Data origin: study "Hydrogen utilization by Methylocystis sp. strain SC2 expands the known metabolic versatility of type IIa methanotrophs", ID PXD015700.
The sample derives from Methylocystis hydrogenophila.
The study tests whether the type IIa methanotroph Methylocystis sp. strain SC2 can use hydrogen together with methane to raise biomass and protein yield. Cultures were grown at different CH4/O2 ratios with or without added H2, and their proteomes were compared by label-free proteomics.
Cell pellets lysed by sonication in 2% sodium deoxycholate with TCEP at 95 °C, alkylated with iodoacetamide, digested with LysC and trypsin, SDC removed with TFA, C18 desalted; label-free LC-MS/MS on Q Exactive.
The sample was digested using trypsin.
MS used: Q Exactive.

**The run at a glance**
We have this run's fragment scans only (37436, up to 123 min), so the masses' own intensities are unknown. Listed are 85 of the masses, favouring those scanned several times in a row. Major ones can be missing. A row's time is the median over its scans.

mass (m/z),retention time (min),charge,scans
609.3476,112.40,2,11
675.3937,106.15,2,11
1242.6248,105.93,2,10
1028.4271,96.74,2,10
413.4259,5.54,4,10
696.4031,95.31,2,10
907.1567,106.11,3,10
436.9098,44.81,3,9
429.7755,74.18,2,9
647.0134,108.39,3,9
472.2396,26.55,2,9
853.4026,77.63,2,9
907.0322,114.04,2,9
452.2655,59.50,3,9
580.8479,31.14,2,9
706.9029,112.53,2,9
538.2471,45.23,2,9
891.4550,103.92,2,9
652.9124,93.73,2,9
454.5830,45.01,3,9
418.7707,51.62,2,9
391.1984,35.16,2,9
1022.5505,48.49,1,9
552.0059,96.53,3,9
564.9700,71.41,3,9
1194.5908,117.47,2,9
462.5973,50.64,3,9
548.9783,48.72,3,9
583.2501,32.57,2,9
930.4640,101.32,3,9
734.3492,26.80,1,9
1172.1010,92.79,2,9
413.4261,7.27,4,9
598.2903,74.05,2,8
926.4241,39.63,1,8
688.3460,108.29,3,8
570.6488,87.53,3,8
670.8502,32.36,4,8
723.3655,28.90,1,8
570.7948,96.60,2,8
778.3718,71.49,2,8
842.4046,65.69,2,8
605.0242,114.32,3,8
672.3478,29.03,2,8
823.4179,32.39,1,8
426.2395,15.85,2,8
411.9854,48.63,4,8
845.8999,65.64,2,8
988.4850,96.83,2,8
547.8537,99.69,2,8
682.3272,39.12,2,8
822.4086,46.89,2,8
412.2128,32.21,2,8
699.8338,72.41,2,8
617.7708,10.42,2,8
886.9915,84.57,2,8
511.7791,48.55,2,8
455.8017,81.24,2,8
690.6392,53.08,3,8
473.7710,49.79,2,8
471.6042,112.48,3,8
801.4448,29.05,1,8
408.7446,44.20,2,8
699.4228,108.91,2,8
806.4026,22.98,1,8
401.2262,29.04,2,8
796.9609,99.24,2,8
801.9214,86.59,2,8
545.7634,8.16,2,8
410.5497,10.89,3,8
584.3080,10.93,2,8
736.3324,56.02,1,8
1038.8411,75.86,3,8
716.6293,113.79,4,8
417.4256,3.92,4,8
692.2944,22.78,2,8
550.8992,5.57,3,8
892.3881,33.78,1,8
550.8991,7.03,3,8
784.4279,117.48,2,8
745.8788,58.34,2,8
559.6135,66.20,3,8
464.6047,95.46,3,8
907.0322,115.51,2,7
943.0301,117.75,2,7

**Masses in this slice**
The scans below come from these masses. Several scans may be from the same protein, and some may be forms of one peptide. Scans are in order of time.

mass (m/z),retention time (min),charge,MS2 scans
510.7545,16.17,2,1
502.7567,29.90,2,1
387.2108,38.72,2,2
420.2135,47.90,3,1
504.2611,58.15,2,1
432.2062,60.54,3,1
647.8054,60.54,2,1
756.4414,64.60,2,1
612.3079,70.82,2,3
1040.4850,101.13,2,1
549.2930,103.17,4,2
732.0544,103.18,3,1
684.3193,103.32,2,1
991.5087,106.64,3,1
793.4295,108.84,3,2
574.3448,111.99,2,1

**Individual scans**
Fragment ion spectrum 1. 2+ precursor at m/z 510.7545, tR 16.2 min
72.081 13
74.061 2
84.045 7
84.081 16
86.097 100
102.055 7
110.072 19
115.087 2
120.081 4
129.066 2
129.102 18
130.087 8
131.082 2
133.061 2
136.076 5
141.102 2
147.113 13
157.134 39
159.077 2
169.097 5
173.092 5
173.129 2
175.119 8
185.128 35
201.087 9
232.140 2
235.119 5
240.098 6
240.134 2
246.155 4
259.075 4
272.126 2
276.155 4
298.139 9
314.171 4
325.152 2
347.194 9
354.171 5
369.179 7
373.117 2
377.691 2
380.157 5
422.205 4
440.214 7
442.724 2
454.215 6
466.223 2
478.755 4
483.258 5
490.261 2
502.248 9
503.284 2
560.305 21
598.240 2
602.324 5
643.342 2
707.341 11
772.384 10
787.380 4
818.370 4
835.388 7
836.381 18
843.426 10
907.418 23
Ions assigned: 147.113 = y1; 276.155 = y2; 347.194 = y3; 503.284 = y5; 560.305 = y6; 707.341 = y7; 354.171 = y7^2; 836.381 = y8; 907.418 = y9; 454.215 = y9^2; 185.128 = b2; 314.171 = b3; 129.102 = y1-H2O; 130.087 = y1-NH3; 643.342 = y7-CH4SO; 772.384 = y8-CH4SO; 818.370 = y8-H2O; 843.426 = y9-CH4SO; 157.134 = a2; 478.755 = p-CH4SO^2; 502.248 = p-NH3^2; 173.092 = internal AE-CO; 201.087 = internal AE; 72.081 = imm V; 84.045 = imm E-H2O; 84.081 = imm K-NH3; 86.097 = imm L/I; 102.055 = imm E
Best hit: IAEM[+15.9949]GGVAEK [0.99]
Protein: Phosphate-specific transport system accessory protein PhoU (phoU, A0ABX6EI56, Methylocystis rosea)

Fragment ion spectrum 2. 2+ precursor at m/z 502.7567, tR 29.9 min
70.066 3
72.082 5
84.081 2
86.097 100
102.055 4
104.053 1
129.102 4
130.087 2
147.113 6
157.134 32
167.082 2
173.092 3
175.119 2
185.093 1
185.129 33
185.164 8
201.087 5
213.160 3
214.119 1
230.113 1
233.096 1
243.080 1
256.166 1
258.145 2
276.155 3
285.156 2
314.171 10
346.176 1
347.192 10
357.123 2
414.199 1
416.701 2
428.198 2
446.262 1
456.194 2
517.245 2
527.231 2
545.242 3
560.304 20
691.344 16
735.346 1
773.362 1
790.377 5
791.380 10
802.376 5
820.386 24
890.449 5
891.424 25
Compared with scan 1, the neutral mass is about 16.00 Da lighter. The peaks in common include that scan's b2, b3, y1, y2, y3 and y6. Moved by the same mass, divided by the ion's charge: that scan's y7 to 691.344, y7^2 to 346.176, y8 to 820.386, y9 to 891.424.
Ions assigned: 147.113 = y1; 276.155 = y2; 347.192 = y3; 446.262 = y4; 560.304 = y6; 691.344 = y7; 346.176 = y7^2; 820.386 = y8; 891.424 = y9; 185.129 = b2; 314.171 = b3; 129.102 = y1-H2O; 130.087 = y1-NH3; 258.145 = y2-H2O; 802.376 = y8-H2O; 157.134 = a2; 173.092 = internal AE-CO; 201.087 = internal AE; 214.119 = internal GGV; 285.156 = internal GGVA; 72.082 = imm V; 84.081 = imm K-NH3; 86.097 = imm L/I; 102.055 = imm E; 104.053 = imm M
Best hit: IAEMGGVAEK [0.99]
Protein: Phosphate-specific transport system accessory protein PhoU (phoU, A0ABX6EI56, Methylocystis rosea)

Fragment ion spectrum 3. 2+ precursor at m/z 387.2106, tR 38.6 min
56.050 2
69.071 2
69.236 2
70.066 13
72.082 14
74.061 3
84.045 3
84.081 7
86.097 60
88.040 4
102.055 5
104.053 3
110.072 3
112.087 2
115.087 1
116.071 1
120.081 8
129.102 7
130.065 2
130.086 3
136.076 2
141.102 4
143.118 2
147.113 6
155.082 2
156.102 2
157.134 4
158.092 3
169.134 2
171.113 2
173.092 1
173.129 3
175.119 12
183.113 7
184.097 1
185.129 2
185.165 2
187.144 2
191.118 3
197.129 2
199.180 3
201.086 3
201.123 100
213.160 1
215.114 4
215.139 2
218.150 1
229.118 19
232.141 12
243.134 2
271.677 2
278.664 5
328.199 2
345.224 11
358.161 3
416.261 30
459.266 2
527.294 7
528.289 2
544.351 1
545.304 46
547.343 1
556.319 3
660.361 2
Ions assigned: 175.119 = y1; 232.141 = y2; 345.224 = y3; 416.261 = y4; 545.304 = y5; 229.118 = b2; 358.161 = b3; 158.092 = y1-NH3; 215.114 = y2-NH3; 328.199 = y3-NH3; 527.294 = y5-H2O; 88.040 = a1; 201.123 = a2; 143.118 = internal LG-CO; 157.134 = internal AL-CO; 171.113 = internal LG; 173.092 = internal EA-CO; 185.129 = internal AL; 201.086 = internal EA; 215.139 = internal LE-CO; 243.134 = internal LE; 84.045 = imm E-H2O; 86.097 = imm L/I; 102.055 = imm E; 112.087 = imm R-NH3
Best hit: DLEALGR [0.98]
Protein: Phosphate-specific transport system accessory protein PhoU (phoU, A0ABX6EI56, Methylocystis rosea)

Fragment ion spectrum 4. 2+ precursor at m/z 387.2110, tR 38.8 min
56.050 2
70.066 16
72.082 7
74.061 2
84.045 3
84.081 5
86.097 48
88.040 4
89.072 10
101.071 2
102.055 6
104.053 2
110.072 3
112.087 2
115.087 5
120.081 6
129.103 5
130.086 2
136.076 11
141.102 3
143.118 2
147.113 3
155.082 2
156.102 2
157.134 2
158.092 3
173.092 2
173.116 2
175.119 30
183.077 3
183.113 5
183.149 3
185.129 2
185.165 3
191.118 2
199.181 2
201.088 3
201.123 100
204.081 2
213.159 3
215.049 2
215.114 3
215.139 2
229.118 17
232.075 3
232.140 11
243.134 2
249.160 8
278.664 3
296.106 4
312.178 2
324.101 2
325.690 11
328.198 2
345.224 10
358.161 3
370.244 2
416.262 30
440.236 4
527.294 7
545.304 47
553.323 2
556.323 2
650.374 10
The same precursor as scan 3 and at about the same time. The peaks in common include scan 3's b2, b3, y1, y2, y3, y4 and y5.
Ions assigned: 175.119 = y1; 232.140 = y2; 345.224 = y3; 416.262 = y4; 545.304 = y5; 229.118 = b2; 358.161 = b3; 158.092 = y1-NH3; 215.114 = y2-NH3; 328.198 = y3-NH3; 527.294 = y5-H2O; 88.040 = a1; 201.123 = a2; 157.134 = internal AL-CO; 173.092 = internal EA-CO; 183.077 = internal EA-H2O; 185.129 = internal AL; 201.088 = internal EA; 215.139 = internal LE-CO; 243.134 = internal LE; 84.045 = imm E-H2O; 86.097 = imm L/I; 102.055 = imm E; 112.087 = imm R-NH3
Best hit: DLEALGR [0.98]
Protein: Phosphate-specific transport system accessory protein PhoU (phoU, A0ABX6EI56, Methylocystis rosea)

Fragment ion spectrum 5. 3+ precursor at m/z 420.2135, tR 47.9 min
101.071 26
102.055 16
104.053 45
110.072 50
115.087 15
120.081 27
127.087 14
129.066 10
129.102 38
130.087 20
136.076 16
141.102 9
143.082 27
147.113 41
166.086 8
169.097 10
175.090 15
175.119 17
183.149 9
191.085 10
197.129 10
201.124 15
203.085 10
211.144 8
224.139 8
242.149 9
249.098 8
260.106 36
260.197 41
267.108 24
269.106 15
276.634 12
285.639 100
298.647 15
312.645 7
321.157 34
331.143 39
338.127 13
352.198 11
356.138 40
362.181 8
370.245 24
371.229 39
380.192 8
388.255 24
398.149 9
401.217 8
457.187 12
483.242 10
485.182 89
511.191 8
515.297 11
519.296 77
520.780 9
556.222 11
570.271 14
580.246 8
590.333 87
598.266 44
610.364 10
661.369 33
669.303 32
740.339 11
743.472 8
Ions assigned: 147.113 = y1; 260.197 = y2; 388.255 = y3; 519.296 = y4; 590.333 = y5; 661.369 = y6; 520.780 = y9^2; 356.138 = b3; 485.182 = b4; 598.266 = b5; 669.303 = b6; 740.339 = b7; 129.102 = y1-H2O; 130.087 = y1-NH3; 370.245 = y3-H2O; 371.229 = y3-NH3; 338.127 = b3-H2O; 191.085 = a2; 457.187 = a4; 570.271 = a5; 115.087 = internal AA-CO; 143.082 = internal AA; 175.090 = internal AM-CO; 203.085 = internal AM; 242.149 = internal QL; 249.098 = internal HE-H2O; 260.106 = internal MQ; 267.108 = internal HE; 269.106 = internal MH; 331.143 = internal AMQ; 362.181 = internal HEI-H2O; 380.192 = internal HEI; 398.149 = internal MHE; 101.071 = imm Q; 102.055 = imm E; 104.053 = imm M; 110.072 = imm H
Best hit: SMHEIAAMQLK [0.99]
Protein: Phosphate-specific transport system accessory protein PhoU (phoU, A0ABX6EI56, Methylocystis rosea)

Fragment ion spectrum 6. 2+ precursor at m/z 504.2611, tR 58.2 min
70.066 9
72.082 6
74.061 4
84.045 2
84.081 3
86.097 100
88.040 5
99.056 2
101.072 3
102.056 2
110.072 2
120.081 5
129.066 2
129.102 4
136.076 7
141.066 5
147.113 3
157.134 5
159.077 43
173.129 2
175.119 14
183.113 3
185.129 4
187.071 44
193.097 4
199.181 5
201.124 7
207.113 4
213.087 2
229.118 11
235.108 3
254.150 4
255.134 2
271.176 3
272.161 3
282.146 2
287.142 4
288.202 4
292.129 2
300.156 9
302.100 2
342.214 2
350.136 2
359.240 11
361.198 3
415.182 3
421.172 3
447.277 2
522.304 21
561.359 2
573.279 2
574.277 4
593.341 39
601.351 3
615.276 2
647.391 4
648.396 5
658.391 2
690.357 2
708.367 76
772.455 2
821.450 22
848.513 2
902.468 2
Ions assigned: 175.119 = y1; 288.202 = y2; 359.240 = y3; 522.304 = y4; 593.341 = y5; 708.367 = y6; 821.450 = y7; 187.071 = b2; 300.156 = b3; 415.182 = b4; 271.176 = y2-NH3; 342.214 = y3-NH3; 690.357 = y6-H2O; 282.146 = b3-H2O; 88.040 = a1; 159.077 = a2; 272.161 = a3; 157.134 = internal AL-CO; 185.129 = internal AL; 201.124 = internal LD-CO; 207.113 = internal AY-CO; 229.118 = internal LD; 235.108 = internal AY; 350.136 = internal DAY; 421.172 = internal DAYA; 86.097 = imm L/I; 136.076 = imm Y
Best hit: DALDAYALR [0.99]
Protein: Phosphate-specific transport system accessory protein PhoU (phoU, A0ABX6EI56, Methylocystis rosea)

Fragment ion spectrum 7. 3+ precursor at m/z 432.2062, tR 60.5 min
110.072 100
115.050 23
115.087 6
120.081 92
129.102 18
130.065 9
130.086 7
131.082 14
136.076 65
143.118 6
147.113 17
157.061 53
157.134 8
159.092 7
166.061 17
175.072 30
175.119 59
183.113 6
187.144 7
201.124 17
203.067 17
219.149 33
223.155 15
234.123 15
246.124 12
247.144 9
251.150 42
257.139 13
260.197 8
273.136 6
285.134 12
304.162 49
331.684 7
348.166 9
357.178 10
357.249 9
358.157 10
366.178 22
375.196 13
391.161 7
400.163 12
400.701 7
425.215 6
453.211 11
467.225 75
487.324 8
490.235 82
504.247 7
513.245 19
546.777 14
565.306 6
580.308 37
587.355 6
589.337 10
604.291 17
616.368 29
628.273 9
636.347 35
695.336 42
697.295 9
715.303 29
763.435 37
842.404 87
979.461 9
Ions assigned: 175.119 = y1; 304.162 = y2; 467.225 = y3; 580.308 = y4; 695.336 = y5; 842.404 = y6; 979.461 = y7; 490.235 = y7^2; 546.777 = y8^2; 604.291 = y9^2; 203.067 = b2; 453.211 = b4; 715.303 = b6; 358.157 = b6^2; 697.295 = b6-H2O; 175.072 = a2; 425.215 = a4; 223.155 = internal LH-CO; 251.150 = internal LH; 257.139 = internal HF-CO; 285.134 = internal HF; 366.178 = internal DLH; 400.163 = internal HFD; 513.245 = internal DLHF; 110.072 = imm H; 120.081 = imm F; 136.076 = imm Y
Best hit: SDLHFDLYER [0.99]
Protein: DUF3772 domain-containing protein (F7D13_13405, A0ABX6ELQ3, Methylocystis rosea)

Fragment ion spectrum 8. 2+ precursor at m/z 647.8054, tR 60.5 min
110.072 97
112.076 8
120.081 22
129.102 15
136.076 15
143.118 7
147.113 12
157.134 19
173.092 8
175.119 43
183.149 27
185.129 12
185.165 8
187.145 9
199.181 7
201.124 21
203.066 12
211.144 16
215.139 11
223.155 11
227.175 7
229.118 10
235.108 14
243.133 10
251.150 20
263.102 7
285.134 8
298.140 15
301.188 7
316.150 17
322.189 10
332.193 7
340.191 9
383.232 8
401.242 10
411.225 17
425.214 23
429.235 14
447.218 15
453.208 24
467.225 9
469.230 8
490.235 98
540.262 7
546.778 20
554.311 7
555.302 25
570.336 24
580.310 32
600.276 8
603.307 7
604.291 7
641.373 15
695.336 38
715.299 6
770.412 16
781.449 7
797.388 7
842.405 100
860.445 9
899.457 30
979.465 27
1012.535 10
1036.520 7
The same neutral mass as scan 7, at another charge and at about the same time. The peaks in common include scan 7's y3, y4, y5, y6, y7, y7^2, y8^2 and y9^2.
Ions assigned: 175.119 = y1; 467.225 = y3; 580.310 = y4; 695.336 = y5; 842.405 = y6; 979.465 = y7; 490.235 = y7^2; 546.778 = y8^2; 604.291 = y9^2; 203.066 = b2; 316.150 = b3; 453.208 = b4; 600.276 = b5; 715.299 = b6; 298.140 = b3-H2O; 425.214 = a4; 201.124 = internal DL-CO; 223.155 = internal LH-CO; 229.118 = internal DL; 235.108 = internal FD-CO; 251.150 = internal LH; 263.102 = internal FD; 285.134 = internal HF; 110.072 = imm H; 120.081 = imm F; 136.076 = imm Y
Best hit: SDLHFDLYER [0.99]
Protein: DUF3772 domain-containing protein (F7D13_13405, A0ABX6ELQ3, Methylocystis rosea)

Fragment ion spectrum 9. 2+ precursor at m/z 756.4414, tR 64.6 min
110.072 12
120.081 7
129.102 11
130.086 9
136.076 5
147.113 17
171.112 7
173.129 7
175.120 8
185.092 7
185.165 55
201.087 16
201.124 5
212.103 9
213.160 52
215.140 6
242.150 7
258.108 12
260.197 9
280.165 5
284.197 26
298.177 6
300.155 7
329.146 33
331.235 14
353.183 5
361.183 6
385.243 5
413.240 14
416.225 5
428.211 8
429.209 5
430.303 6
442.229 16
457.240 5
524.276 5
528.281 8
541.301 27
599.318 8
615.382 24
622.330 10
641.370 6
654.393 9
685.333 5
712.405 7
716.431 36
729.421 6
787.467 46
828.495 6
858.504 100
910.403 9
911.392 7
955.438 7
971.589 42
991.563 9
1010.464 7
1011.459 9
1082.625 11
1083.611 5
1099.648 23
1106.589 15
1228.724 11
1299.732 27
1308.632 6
Ions assigned: 147.113 = y1; 260.197 = y2; 331.235 = y3; 430.303 = y4; 615.382 = y7; 716.431 = y8; 787.467 = y9; 858.504 = y10; 971.589 = y11; 1099.648 = y12; 1299.732 = y14; 213.160 = b2; 284.197 = b3; 413.240 = b4; 541.301 = b5; 129.102 = y1-H2O; 130.086 = y1-NH3; 1082.625 = y12-NH3; 524.276 = b5-NH3; 185.165 = a2; 385.243 = a4; 171.112 = internal VA; 201.087 = internal AE; 242.150 = internal QI; 258.108 = internal EQ; 300.155 = internal VAE; 329.146 = internal AEQ; 428.211 = internal VAEQ; 442.229 = internal AEQI
Best hit: IVAEQIAATGGAVAIK [0.99]
Protein: SDR family NAD(P)-dependent oxidoreductase (EHO51_14350, A0A3G8M745, Methylocystis rosea)

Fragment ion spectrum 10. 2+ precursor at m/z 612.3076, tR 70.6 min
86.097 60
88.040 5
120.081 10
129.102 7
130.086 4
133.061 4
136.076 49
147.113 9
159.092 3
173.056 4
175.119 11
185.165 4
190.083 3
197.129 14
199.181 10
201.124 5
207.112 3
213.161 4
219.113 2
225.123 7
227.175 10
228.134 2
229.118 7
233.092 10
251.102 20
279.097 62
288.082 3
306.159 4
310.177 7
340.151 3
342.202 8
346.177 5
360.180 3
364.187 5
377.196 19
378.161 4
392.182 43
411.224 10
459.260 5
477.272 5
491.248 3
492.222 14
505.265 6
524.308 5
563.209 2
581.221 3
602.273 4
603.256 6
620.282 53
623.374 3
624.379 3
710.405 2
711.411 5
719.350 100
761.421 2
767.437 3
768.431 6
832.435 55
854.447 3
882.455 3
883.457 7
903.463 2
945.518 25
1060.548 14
Ions assigned: 175.119 = y1; 306.159 = y2; 377.196 = y3; 492.222 = y4; 620.282 = y5; 719.350 = y6; 360.180 = y6^2; 832.435 = y7; 945.518 = y8; 1060.548 = y9; 279.097 = b2; 392.182 = b3; 505.265 = b4; 602.273 = y5-H2O; 603.256 = y5-NH3; 251.102 = a2; 364.187 = a3; 477.272 = a4; 185.165 = internal LV-CO; 199.181 = internal LL-CO; 201.124 = internal DL-CO; 213.161 = internal LV; 227.175 = internal LL; 228.134 = internal VQ; 229.118 = internal DL; 342.202 = internal DLL; 86.097 = imm L/I; 88.040 = imm D; 136.076 = imm Y
Best hit: YDLLVQDAMR [0.99]
Protein: Stringent starvation protein B (F7D13_11880, A0ABX6EMJ4, Methylocystis rosea)

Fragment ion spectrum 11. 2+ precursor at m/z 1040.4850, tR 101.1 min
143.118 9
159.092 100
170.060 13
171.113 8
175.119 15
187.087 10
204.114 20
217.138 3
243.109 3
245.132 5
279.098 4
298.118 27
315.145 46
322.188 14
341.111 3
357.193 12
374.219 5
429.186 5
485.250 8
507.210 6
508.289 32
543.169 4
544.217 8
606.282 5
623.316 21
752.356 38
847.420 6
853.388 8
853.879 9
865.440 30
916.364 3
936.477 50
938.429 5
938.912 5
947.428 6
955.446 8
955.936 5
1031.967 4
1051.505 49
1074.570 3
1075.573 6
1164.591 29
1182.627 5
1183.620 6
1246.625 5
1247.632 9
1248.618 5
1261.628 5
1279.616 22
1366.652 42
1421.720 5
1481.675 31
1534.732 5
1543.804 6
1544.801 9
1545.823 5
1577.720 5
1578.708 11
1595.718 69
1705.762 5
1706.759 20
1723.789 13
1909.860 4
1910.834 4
Ions assigned: 175.119 = y1; 322.188 = y2; 508.289 = y4; 623.316 = y5; 752.356 = y6; 865.440 = y7; 936.477 = y8; 1051.505 = y9; 1164.591 = y10; 1279.616 = y11; 1366.652 = y12; 1481.675 = y13; 1595.718 = y14; 1723.789 = y15; 1909.860 = y16; 171.113 = b2; 357.193 = b3; 485.250 = b4; 606.282 = y5-NH3; 1577.720 = y14-H2O; 1578.708 = y14-NH3; 1705.762 = y15-H2O; 1706.759 = y15-NH3; 853.388 = y15-H2O^2; 853.879 = y15-NH3^2; 143.118 = a2; 1031.967 = p-NH3^2; 243.109 = internal QN; 315.145 = internal WQ; 429.186 = internal WQN; 544.217 = internal WQND; 159.092 = imm W
Best hit: AVWQNDSDLDALEDSVFR [0.99]
Protein: Phosphate-specific transport system accessory protein PhoU (phoU, A0ABX6EI56, Methylocystis rosea)

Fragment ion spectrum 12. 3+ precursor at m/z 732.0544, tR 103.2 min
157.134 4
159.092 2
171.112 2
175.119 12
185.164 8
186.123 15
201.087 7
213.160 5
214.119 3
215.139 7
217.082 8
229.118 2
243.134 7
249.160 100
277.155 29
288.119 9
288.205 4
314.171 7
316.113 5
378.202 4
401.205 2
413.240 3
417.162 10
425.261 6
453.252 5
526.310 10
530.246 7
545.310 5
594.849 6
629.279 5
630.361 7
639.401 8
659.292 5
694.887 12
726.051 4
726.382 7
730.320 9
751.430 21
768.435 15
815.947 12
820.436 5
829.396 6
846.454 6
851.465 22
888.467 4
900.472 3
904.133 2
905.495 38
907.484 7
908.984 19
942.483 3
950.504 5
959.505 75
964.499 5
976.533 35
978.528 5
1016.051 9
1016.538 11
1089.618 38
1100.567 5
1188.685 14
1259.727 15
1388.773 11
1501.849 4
Ions assigned: 175.119 = y1; 288.205 = y2; 425.261 = y3; 526.310 = y4; 639.401 = y5; 768.435 = y6; 905.495 = y7; 453.252 = y7^2; 976.533 = y8; 1089.618 = y9; 545.310 = y9^2; 1188.685 = y10; 594.849 = y10^2; 1259.727 = y11; 630.361 = y11^2; 1388.773 = y12; 694.887 = y12^2; 1501.849 = y13; 751.430 = y13^2; 815.947 = y14^2; 851.465 = y15^2; 908.984 = y16^2; 959.505 = y17^2; 1016.051 = y18^2; 277.155 = b2; 378.202 = b3; 888.467 = y7-NH3; 900.472 = y16-NH3^2; 950.504 = y17-H2O^2; 249.160 = a2; 726.051 = p-H2O^3; 726.382 = p-NH3^3; 171.112 = internal AV; 185.164 = internal VL-CO; 201.087 = internal AE; 213.160 = internal VL; 215.139 = internal LT; 217.082 = internal TD; 243.134 = internal EL; 288.119 = internal TDA; 314.171 = internal AEL; 316.113 = internal DAE; 401.205 = internal LTDA; 413.240 = internal LEAV; 417.162 = internal TDAE
Best hit: YLTDAELEAVLAHELTHIR [0.99]
Protein: Peptidase M48 (EHO51_13995, A0A3G8M6W9, Methylocystis rosea)

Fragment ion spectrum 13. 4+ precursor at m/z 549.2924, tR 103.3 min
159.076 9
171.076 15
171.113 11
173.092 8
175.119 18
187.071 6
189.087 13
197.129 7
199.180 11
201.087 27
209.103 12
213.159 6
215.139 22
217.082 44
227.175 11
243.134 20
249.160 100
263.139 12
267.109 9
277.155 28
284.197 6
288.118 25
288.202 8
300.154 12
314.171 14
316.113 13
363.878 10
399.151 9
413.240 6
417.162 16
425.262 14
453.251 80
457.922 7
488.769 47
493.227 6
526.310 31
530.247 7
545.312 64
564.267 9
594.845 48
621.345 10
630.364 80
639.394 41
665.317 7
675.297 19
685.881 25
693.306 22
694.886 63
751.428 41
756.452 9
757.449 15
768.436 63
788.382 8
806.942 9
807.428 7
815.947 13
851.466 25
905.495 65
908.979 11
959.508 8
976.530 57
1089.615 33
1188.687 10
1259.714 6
The same neutral mass as scan 12, at another charge and at about the same time. Recurring here: that scan's y11, y11^2, y12^2, y13^2, y14^2, y15^2, y16^2 and y17^2.
Ions assigned: 175.119 = y1; 288.202 = y2; 425.262 = y3; 526.310 = y4; 639.394 = y5; 768.436 = y6; 905.495 = y7; 453.251 = y7^2; 976.530 = y8; 488.769 = y8^2; 1089.615 = y9; 545.312 = y9^2; 363.878 = y9^3; 1188.687 = y10; 594.845 = y10^2; 1259.714 = y11; 630.364 = y11^2; 694.886 = y12^2; 751.428 = y13^2; 815.947 = y14^2; 851.466 = y15^2; 908.979 = y16^2; 959.508 = y17^2; 277.155 = b2; 493.227 = b4; 564.267 = b5; 693.306 = b6; 685.881 = y12-H2O^2; 806.942 = y14-H2O^2; 807.428 = y14-NH3^2; 675.297 = b6-H2O; 788.382 = b7-H2O; 249.160 = a2; 665.317 = a6; 159.076 = internal DA-CO; 171.113 = internal AV; 173.092 = internal AE-CO; 187.071 = internal DA; 189.087 = internal TD-CO; 197.129 = internal LT-H2O; 201.087 = internal AE; 209.103 = internal AH; 213.159 = internal VL; 215.139 = internal LT; 217.082 = internal TD; 243.134 = internal EL; 267.109 = internal HE; 284.197 = internal AVL; 288.118 = internal TDA; 300.154 = internal EAV; 314.171 = internal AEL; 316.113 = internal DAE; 413.240 = internal LEAV; 417.162 = internal TDAE
Best hit: YLTDAELEAVLAHELTHIR [0.99]
Protein: Peptidase M48 (EHO51_13995, A0A3G8M6W9, Methylocystis rosea)

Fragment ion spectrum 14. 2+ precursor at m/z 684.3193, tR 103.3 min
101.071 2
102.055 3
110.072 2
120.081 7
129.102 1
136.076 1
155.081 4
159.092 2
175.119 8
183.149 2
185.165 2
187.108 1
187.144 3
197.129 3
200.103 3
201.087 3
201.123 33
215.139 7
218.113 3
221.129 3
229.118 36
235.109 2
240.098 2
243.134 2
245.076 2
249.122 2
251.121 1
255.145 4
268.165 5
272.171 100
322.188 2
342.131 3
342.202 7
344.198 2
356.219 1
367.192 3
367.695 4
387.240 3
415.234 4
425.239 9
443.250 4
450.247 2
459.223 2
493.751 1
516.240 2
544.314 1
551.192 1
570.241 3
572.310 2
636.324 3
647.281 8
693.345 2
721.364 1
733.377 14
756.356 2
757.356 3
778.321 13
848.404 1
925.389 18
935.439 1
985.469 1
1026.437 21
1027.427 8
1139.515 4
Ions assigned: 175.119 = y1; 272.171 = y2; 516.240 = y4; 647.281 = y5; 778.321 = y6; 925.389 = y7; 1026.437 = y8; 1139.515 = y9; 229.118 = b2; 342.202 = b3; 443.250 = b4; 721.364 = b6; 255.145 = y2-NH3; 425.239 = b4-H2O; 572.310 = b5-H2O; 201.123 = a2; 187.144 = internal LT-CO; 197.129 = internal LT-H2O; 215.139 = internal LT; 221.129 = internal TF-CO; 245.076 = internal ED; 249.122 = internal TF; 342.131 = internal EDP; 102.055 = imm E; 120.081 = imm F
Best hit: DLLTFMMEDPR [0.99]
Protein: Phosphate-specific transport system accessory protein PhoU (phoU, A0ABX6EI56, Methylocystis rosea)

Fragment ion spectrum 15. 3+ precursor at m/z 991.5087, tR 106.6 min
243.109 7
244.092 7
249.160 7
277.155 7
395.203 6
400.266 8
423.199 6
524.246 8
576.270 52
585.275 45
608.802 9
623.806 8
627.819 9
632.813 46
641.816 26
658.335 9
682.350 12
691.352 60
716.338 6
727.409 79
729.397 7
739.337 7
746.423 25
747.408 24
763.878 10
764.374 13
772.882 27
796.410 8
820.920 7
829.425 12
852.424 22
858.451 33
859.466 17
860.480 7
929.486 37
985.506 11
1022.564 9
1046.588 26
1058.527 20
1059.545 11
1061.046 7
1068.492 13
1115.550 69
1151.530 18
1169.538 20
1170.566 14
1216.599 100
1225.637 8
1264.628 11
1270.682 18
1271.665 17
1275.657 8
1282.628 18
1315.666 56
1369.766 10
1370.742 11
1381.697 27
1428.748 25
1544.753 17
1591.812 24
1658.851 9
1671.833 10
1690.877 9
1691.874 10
Ions assigned: no ion series assigned
Best hit: not identified

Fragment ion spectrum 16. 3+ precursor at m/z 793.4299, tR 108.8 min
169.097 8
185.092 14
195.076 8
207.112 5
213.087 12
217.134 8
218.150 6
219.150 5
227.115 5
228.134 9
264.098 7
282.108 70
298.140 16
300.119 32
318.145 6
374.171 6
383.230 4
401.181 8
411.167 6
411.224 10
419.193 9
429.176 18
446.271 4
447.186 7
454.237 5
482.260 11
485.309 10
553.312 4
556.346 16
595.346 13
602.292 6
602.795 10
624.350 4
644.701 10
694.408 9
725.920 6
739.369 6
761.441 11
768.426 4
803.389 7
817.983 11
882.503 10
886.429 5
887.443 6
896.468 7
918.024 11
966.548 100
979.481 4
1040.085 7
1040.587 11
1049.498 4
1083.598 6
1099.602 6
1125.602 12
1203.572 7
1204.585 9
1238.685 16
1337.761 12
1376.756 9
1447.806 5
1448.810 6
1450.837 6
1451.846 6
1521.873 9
Ions assigned: 218.150 = y2; 485.309 = y5; 556.346 = y6; 768.426 = y8; 1125.602 = y11; 1238.685 = y12; 1337.761 = y13; 1450.837 = y14; 725.920 = y14^2; 1521.873 = y15; 761.441 = y15^2; 817.983 = y16^2; 882.503 = y17^2; 918.024 = y18^2; 966.548 = y19^2; 1040.085 = y20^2; 1083.598 = y21^2; 213.087 = b2; 300.119 = b3; 447.186 = b4; 195.076 = b2-H2O; 282.108 = b3-H2O; 429.176 = b4-H2O; 185.092 = a2; 419.193 = a4; 169.097 = internal PA; 298.140 = internal PAE; 411.224 = internal PAEI; 482.260 = internal PAEIA; 595.346 = internal PAEIAL; 1040.587 = y20^2 iso1; 1451.846 = y14 iso1
Best hit: DPSFPAEIALVLSNRPDAPGLAK [0.99]
Protein: Phosphoribosylglycinamide formyltransferase (purN, A0ABX6EKP6, Methylocystis rosea)

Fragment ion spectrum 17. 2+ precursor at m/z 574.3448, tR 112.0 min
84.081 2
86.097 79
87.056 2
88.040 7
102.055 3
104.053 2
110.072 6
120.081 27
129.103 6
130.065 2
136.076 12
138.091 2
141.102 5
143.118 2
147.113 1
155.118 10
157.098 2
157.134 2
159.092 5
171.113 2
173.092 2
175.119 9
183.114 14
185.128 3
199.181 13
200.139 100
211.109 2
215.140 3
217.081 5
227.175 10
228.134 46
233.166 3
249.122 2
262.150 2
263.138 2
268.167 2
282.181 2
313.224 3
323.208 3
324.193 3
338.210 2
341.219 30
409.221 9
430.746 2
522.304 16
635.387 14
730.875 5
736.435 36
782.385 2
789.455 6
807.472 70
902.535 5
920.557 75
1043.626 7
Ions assigned: 175.119 = y1; 262.150 = y2; 409.221 = y3; 522.304 = y4; 635.387 = y5; 736.435 = y6; 807.472 = y7; 920.557 = y8; 228.134 = b2; 341.219 = b3; 789.455 = y7-H2O; 211.109 = b2-NH3; 323.208 = b3-H2O; 324.193 = b3-NH3; 87.056 = a1; 200.139 = a2; 313.224 = a3; 157.134 = internal LA-CO; 173.092 = internal AT; 185.128 = internal LA; 199.181 = internal LL-CO; 215.140 = internal TL; 227.175 = internal LL; 86.097 = imm L/I; 120.081 = imm F
Best hit: NLLATLLFSR [0.99]
Protein: 4-alpha-glucanotransferase (LMG27198_03680, A0A9W6GQX5, Methylocystis echinoides)

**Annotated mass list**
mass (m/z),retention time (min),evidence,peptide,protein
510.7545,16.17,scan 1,IAEM[+15.9949]GGVAEK,phoU
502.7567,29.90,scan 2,IAEMGGVAEK,phoU
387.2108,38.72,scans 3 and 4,DLEALGR,phoU
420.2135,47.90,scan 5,SMHEIAAMQLK,phoU
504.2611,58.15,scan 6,DALDAYALR,phoU
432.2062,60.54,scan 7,SDLHFDLYER,DUF3772 domain-containing protein (A0ABX6ELQ3)
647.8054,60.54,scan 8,SDLHFDLYER,DUF3772 domain-containing protein (A0ABX6ELQ3)
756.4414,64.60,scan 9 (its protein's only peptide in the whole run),IVAEQIAATGGAVAIK,SDR family NAD(P)-dependent oxidoreductase (A0A3G8M745) (rests on one peptide)
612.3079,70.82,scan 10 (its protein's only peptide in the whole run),YDLLVQDAMR,Stringent starvation protein B (A0ABX6EMJ4) (rests on one peptide)
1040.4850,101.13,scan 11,AVWQNDSDLDALEDSVFR,phoU
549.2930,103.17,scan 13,YLTDAELEAVLAHELTHIR,Peptidase M48 (A0A3G8M6W9)
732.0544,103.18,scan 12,YLTDAELEAVLAHELTHIR,Peptidase M48 (A0A3G8M6W9)
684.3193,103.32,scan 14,DLLTFMMEDPR,phoU
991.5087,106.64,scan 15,unknown,-
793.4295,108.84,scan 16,DPSFPAEIALVLSNRPDAPGLAK,purN
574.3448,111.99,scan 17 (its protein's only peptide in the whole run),NLLATLLFSR,4-alpha-glucanotransferase (A0A9W6GQX5) (rests on one peptide)

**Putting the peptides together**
- Scans 1, 2, 3, 4, 5, 6, 11 and 14: 6 peptides of Phosphate-specific transport system accessory protein PhoU (phoU, A0ABX6EI56, Methylocystis rosea). These scans cover residues 12-18, 20-29, 126-145 and 152-180 of its 238 residues.